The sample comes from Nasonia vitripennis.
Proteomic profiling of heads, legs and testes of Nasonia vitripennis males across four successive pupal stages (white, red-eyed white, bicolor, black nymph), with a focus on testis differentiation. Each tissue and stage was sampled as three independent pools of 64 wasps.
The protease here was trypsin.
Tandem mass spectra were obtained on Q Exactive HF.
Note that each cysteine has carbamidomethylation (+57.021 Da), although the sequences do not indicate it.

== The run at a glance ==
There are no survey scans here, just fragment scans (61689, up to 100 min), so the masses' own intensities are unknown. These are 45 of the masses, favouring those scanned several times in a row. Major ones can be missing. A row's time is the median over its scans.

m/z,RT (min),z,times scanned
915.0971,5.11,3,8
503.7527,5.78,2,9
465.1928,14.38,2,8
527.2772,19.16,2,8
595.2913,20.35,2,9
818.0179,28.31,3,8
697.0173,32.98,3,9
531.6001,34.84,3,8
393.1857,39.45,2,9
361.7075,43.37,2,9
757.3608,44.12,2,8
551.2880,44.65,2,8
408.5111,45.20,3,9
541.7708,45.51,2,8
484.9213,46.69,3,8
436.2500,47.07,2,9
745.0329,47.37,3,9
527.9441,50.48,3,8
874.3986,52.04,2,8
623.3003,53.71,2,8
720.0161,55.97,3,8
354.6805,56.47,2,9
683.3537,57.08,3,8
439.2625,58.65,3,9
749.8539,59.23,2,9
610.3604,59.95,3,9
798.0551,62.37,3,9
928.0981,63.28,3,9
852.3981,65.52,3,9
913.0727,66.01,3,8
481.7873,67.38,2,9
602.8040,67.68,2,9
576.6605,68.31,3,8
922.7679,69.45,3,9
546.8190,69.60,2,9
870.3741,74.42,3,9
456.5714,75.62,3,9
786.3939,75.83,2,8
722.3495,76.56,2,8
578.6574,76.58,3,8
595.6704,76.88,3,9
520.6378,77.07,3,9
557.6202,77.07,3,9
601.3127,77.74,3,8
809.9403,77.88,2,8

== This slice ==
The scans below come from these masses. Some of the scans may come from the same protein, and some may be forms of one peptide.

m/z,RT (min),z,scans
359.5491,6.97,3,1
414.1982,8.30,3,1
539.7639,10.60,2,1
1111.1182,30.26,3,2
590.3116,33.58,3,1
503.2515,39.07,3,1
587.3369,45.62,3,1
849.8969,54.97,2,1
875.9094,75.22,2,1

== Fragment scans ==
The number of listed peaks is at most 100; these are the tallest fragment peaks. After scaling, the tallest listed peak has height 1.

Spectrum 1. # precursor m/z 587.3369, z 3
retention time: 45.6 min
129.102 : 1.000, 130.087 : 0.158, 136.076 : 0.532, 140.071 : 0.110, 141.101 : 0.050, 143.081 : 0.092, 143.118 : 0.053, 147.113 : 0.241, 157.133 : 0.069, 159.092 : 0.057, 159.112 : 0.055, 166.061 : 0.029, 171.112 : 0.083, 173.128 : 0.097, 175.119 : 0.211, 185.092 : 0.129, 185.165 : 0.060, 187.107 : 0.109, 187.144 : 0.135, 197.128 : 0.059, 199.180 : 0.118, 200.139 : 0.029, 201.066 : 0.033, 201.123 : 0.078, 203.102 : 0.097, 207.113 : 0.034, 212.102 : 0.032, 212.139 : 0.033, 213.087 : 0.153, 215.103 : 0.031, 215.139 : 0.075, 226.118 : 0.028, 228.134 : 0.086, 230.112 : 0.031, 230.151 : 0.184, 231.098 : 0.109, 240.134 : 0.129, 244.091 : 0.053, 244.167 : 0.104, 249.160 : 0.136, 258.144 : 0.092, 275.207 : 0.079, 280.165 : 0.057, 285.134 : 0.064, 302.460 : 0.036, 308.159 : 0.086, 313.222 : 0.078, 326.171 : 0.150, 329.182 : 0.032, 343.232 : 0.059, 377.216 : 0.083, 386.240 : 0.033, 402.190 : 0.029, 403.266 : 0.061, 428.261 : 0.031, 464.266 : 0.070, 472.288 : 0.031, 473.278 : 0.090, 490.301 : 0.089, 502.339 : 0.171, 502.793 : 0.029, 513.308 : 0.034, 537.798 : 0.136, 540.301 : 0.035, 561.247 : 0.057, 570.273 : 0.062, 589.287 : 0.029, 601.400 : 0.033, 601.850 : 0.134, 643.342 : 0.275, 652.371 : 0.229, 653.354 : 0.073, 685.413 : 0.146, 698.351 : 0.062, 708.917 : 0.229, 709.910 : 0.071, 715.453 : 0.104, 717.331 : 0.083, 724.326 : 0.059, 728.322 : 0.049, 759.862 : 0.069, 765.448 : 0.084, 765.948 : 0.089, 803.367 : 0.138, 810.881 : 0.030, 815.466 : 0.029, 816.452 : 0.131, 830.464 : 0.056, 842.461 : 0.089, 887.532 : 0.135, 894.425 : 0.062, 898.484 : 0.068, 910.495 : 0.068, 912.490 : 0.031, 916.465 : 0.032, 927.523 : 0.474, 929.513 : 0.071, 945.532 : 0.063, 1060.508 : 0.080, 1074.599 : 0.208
What it could be:
1. ETILTKFPDNVVQKK: confident, 99%
Peak identities:
129.102  y1-H2O
130.087  y1-NH3
147.113  y1
203.102  a2
213.087  b2-H2O
231.098  b2
275.207  y2
326.171  b3-H2O
343.232  internal LTK
377.216  internal TKF
386.240  y3-NH3
403.266  y3
464.266  y8^2+
490.301  internal LTKF
502.339  y4
537.798  y9^2+
540.301  b5-H2O
601.400  y5
601.850  y10^2+
652.371  y11^2+
708.917  y12^2+
715.453  y6
765.448  y13^2+
765.948  y13^2+ iso1
815.466  b7-H2O
816.452  b7-NH3
830.464  y7
910.495  y8-NH3
927.523  y8
1074.599  y9

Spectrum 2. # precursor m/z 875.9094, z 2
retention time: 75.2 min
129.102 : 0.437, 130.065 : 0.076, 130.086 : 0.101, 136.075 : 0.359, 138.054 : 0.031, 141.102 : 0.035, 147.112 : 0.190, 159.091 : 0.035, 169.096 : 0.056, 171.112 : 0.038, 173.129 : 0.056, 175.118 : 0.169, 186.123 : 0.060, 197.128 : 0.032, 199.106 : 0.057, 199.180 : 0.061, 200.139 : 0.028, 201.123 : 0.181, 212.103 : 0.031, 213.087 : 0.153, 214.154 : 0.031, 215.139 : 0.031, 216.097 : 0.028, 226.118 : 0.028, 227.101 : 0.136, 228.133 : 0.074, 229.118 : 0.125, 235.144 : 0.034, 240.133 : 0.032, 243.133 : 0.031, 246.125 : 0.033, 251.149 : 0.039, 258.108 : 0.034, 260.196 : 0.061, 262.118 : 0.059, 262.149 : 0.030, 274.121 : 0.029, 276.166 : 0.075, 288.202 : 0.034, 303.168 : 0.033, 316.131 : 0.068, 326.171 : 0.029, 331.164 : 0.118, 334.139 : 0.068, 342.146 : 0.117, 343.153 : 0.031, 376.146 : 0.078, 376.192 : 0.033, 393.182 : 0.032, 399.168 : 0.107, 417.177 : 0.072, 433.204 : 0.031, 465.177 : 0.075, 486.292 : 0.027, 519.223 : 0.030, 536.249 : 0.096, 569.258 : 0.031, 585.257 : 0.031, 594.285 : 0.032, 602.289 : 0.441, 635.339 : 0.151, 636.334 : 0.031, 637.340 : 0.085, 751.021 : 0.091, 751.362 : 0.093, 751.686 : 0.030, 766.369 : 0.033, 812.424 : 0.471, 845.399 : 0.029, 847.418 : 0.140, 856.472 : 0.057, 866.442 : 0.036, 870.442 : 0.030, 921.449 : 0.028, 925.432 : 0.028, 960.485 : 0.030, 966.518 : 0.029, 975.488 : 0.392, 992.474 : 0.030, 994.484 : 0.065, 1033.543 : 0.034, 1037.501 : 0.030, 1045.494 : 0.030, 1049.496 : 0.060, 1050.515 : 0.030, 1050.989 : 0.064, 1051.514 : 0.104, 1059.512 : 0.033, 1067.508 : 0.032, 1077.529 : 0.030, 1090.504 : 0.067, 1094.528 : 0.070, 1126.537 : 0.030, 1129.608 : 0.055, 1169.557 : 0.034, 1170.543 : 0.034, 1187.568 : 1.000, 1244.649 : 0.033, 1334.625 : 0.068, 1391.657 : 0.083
What it could be:
1. EVMGFPDYPIPENSR: confident, 99%
Peak identities:
136.075  imm. Y
175.118  y1
199.106  internal PE-CO
201.123  a2
213.087  internal PD
227.101  internal PE
229.118  b2
262.149  y2
342.146  b3-H2O
376.146  internal PDY
376.192  y3
399.168  b4-H2O
417.177  b4
585.257  y5-NH3
594.285  y10^2+
602.289  y5
812.424  y7
975.488  y8
1090.504  y9
1169.557  y10-H2O
1170.543  y10-NH3
1187.568  y10
1334.625  y11
1391.657  y12

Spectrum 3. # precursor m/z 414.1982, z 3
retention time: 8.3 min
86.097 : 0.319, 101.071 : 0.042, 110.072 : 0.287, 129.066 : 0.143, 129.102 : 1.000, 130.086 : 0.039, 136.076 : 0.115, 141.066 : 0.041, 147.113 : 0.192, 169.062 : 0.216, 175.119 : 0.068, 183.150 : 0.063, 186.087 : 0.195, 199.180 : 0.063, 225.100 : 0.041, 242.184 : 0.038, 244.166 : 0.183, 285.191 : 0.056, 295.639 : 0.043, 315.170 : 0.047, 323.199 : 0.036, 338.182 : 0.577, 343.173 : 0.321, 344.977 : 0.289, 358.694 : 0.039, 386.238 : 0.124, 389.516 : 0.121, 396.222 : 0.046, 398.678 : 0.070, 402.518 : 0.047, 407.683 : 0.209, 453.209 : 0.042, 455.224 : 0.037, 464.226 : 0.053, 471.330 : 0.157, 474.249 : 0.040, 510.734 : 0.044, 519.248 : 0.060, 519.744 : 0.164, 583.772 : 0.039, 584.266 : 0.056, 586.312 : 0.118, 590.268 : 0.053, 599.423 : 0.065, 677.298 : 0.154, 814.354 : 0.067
What it could be:
1. GQQLHSHDYR: confident, 99%
Peak identities:
86.097  imm. L/I
101.071  imm. Q
110.072  imm. H
136.076  imm. Y
169.062  b2-NH3
175.119  y1
186.087  b2
225.100  internal HS
295.639  y4^2+
338.182  y2
398.678  y6-H2O^2+
407.683  y6^2+
453.209  y3
455.224  y7-H2O^2+
464.226  y7^2+
519.248  y8-H2O^2+
519.744  y8-NH3^2+
583.772  y9-NH3^2+
590.268  y4
677.298  y5
814.354  y6

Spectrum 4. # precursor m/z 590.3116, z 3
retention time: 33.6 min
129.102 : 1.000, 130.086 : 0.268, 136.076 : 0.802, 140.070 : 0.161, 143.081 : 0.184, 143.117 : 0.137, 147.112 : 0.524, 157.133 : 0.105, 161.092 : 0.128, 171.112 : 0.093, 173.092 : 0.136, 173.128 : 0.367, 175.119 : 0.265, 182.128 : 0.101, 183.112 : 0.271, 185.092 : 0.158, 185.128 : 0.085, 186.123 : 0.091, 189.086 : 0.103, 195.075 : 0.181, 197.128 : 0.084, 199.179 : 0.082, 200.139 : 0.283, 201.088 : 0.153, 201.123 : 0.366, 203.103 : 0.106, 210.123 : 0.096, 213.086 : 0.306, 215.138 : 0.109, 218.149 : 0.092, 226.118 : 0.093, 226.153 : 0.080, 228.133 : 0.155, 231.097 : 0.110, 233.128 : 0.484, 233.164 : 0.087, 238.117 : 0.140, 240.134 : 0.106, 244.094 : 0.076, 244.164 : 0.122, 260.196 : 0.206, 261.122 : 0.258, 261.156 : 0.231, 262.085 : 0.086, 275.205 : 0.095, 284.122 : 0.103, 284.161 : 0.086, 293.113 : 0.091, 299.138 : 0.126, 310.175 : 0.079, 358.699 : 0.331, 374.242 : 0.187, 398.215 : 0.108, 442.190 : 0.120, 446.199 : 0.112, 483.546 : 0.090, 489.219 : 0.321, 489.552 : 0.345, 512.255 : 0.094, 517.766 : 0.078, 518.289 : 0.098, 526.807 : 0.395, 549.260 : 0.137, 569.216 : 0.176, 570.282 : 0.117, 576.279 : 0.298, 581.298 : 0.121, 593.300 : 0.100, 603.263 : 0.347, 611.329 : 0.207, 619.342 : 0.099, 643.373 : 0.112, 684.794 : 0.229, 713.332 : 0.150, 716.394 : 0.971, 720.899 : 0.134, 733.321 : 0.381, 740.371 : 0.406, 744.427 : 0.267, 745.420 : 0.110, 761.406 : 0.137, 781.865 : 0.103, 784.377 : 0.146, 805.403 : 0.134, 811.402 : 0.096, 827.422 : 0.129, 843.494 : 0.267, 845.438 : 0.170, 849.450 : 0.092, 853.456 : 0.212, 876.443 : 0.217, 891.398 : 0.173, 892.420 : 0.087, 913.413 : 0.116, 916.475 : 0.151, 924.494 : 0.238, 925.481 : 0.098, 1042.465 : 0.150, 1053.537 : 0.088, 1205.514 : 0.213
What it could be:
1. FLHNVELAEPTNEKK: confident, 99%
Peak identities:
129.102  y1-H2O
130.086  y1-NH3
147.112  y1
233.164  a2
261.156  b2
275.205  y2
310.175  y5^2+
358.699  y6^2+
398.215  b3
442.190  internal EPTN
512.255  b4
518.289  y4
611.329  b5
619.342  y5
716.394  y6
740.371  b6
827.422  y7-H2O
845.438  y7
853.456  b7
916.475  y8
924.494  b8
1053.537  b9
Probably co-isolated: ETAPYYEEAHSPMNK, 3+, precursor 589.59. Ions: b2 231.097, y5 576.279, y7 784.377, y8 913.413, y9 1042.465

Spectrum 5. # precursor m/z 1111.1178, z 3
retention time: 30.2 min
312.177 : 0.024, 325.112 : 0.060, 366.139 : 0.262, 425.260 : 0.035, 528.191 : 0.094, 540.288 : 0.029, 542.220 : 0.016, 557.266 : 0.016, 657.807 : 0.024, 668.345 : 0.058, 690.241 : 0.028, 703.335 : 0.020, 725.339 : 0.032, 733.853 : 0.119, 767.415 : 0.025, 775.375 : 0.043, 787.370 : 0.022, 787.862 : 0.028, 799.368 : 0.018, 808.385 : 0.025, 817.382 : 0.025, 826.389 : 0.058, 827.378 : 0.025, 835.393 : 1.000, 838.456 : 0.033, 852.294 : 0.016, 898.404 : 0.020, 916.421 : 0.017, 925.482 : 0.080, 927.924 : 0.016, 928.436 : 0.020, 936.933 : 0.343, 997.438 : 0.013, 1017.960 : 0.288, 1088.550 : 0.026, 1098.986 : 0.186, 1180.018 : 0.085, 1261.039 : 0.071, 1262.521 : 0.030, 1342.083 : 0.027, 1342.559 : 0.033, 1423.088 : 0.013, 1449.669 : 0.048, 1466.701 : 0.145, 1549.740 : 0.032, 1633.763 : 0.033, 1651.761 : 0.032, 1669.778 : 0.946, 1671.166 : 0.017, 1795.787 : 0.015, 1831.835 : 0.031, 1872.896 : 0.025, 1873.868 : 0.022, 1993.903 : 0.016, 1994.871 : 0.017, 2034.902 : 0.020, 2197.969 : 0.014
What it could be: not identified

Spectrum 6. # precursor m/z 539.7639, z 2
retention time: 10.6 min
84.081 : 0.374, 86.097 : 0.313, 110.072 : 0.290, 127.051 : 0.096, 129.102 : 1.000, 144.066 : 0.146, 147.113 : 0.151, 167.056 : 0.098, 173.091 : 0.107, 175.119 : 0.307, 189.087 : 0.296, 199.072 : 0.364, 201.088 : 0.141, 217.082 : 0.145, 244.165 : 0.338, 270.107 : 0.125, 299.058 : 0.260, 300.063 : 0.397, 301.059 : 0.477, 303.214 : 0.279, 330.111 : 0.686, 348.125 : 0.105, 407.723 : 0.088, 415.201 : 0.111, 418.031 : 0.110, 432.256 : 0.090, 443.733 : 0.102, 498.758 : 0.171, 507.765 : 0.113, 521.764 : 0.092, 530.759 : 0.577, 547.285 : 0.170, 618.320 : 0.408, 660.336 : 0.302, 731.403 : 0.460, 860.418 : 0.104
What it could be:
1. EAM[+15.9949]LADEKR: confident, 99%
Peak identities:
84.081  imm. K-NH3
86.097  imm. L/I
173.091  a2
175.119  y1
201.088  b2
303.214  y2
330.111  b3-H2O
348.125  b3
432.256  y3
507.765  precursor-CH4SO^2+
530.759  precursor-H2O^2+
547.285  y4
618.320  y5
731.403  y6

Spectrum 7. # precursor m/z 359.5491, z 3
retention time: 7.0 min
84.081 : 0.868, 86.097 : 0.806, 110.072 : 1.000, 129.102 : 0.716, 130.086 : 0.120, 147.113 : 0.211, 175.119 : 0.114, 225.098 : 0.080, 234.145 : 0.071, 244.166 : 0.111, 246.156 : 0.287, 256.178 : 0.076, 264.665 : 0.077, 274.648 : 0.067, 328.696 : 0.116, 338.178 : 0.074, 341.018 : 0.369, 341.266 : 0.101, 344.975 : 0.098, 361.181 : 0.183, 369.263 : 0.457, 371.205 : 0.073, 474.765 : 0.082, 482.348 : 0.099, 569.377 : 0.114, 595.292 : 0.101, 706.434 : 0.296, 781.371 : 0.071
What it could be:
1. RVILSHHSK: confident, 99%
Peak identities:
84.081  imm. K-NH3
86.097  imm. L/I
110.072  imm. H
129.102  y1-H2O
130.086  y1-NH3
147.113  y1
225.098  internal SH
234.145  y2
256.178  b2
341.266  a3
369.263  b3
371.205  y3
482.348  b4
569.377  b5
595.292  y5
706.434  b6

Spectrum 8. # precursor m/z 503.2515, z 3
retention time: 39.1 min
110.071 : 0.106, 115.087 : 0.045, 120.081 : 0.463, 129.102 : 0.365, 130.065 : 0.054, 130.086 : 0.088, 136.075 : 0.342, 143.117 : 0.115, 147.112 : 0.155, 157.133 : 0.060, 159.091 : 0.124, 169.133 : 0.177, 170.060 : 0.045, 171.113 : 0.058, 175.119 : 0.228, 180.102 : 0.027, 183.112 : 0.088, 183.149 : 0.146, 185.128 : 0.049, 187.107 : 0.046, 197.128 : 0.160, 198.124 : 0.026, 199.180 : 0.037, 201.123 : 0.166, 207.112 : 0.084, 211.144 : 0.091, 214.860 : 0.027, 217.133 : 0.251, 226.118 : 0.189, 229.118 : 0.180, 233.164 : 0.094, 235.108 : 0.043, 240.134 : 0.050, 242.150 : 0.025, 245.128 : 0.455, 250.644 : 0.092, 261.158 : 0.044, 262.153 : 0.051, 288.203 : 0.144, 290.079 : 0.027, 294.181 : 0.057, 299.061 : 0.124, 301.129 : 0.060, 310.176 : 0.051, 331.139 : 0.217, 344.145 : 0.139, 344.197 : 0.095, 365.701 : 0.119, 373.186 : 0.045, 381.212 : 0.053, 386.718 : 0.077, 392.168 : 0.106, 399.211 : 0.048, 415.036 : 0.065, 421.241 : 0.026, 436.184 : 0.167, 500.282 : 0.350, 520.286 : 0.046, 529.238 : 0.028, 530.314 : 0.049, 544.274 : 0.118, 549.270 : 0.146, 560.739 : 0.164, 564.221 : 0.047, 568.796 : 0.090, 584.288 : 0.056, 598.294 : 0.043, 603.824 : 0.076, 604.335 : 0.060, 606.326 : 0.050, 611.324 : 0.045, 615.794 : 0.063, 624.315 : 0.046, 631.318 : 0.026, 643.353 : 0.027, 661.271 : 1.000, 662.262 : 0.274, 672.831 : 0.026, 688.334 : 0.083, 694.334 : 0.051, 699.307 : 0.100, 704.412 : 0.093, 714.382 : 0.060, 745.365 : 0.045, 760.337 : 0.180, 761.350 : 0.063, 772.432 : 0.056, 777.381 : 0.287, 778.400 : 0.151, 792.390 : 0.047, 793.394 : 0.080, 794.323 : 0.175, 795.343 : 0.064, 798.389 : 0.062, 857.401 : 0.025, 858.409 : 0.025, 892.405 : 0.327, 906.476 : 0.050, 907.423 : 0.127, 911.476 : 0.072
What it could be: unassigned

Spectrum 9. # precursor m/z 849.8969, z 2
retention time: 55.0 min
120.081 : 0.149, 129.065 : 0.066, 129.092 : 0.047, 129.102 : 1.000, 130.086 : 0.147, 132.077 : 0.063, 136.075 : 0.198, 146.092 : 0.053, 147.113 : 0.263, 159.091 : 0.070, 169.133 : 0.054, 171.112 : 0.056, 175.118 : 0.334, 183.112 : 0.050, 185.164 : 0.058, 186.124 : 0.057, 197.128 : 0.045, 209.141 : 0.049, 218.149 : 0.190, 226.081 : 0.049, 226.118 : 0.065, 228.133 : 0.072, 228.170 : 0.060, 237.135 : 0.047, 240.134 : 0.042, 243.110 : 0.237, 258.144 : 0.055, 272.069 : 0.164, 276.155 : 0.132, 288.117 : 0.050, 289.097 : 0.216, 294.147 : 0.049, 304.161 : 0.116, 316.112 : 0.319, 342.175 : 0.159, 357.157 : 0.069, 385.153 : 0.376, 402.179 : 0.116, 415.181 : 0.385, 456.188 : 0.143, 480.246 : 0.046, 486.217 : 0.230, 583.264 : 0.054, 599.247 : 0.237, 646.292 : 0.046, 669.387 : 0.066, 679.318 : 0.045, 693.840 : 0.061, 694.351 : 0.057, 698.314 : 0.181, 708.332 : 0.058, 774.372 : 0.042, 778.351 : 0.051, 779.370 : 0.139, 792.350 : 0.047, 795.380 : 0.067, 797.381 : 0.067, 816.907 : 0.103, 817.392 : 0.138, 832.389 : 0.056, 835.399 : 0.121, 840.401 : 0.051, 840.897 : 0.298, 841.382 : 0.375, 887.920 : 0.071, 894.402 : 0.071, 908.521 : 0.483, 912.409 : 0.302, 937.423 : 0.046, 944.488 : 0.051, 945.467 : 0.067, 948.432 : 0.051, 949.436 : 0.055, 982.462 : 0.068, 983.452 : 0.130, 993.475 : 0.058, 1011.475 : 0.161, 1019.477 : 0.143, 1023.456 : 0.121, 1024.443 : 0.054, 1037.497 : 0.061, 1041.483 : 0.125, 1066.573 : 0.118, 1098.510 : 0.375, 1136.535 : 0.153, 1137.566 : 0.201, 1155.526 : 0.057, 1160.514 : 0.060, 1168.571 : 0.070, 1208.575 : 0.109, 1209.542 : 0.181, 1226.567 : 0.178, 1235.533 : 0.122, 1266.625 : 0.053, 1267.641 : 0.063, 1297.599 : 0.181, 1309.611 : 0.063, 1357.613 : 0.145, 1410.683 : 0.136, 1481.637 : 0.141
What it could be:
1. QCLAQSVDVVCYEK: confident, 99%
Peak identities:
129.102  y1-H2O
130.086  y1-NH3
136.075  imm. Y
147.113  y1
258.144  y2-H2O
272.069  b2-NH3
276.155  y2
289.097  b2
385.153  b3-NH3
402.179  b3
456.188  b4-NH3
583.264  b5-H2O
599.247  y4
698.314  y5
779.370  y6-H2O
797.381  y6
841.382  precursor-NH3^2+
894.402  y7-H2O
912.409  y7
983.452  b9-H2O
993.475  y8-H2O
1011.475  y8
1098.510  y9
1209.542  y10-NH3
1226.567  y10
1297.599  y11
1410.683  y12

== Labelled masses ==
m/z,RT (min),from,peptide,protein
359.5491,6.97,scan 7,RVILSHHSK,Flavin-containing monooxygenase (A0A7M7GI64)
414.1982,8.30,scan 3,GQQLHSHDYR,Flavin-containing monooxygenase (A0A7M7GI64)
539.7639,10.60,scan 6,EAM[+15.9949]LADEKR,Flavin-containing monooxygenase (A0A7M7GI64)
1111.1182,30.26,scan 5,not assigned,-
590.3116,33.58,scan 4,FLHNVELAEPTNEKK,Flavin-containing monooxygenase (A0A7M7GI64)
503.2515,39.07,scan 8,not assigned,-
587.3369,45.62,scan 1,ETILTKFPDNVVQKK,Flavin-containing monooxygenase (A0A7M7GI64)
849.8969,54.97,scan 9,QCLAQSVDVVCYEK,Flavin-containing monooxygenase (A0A7M7GI64)
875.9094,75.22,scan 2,EVMGFPDYPIPENSR,Flavin-containing monooxygenase (A0A7M7GI64)

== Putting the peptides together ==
- Scans 1, 2, 3, 4, 6, 7 and 9: 7 peptides of Flavin-containing monooxygenase (100124247, A0A7M7GI64). These scans cover residues 18-31, 69-83, 110-124, 168-177, 209-232 and 332-340 of its 423 residues.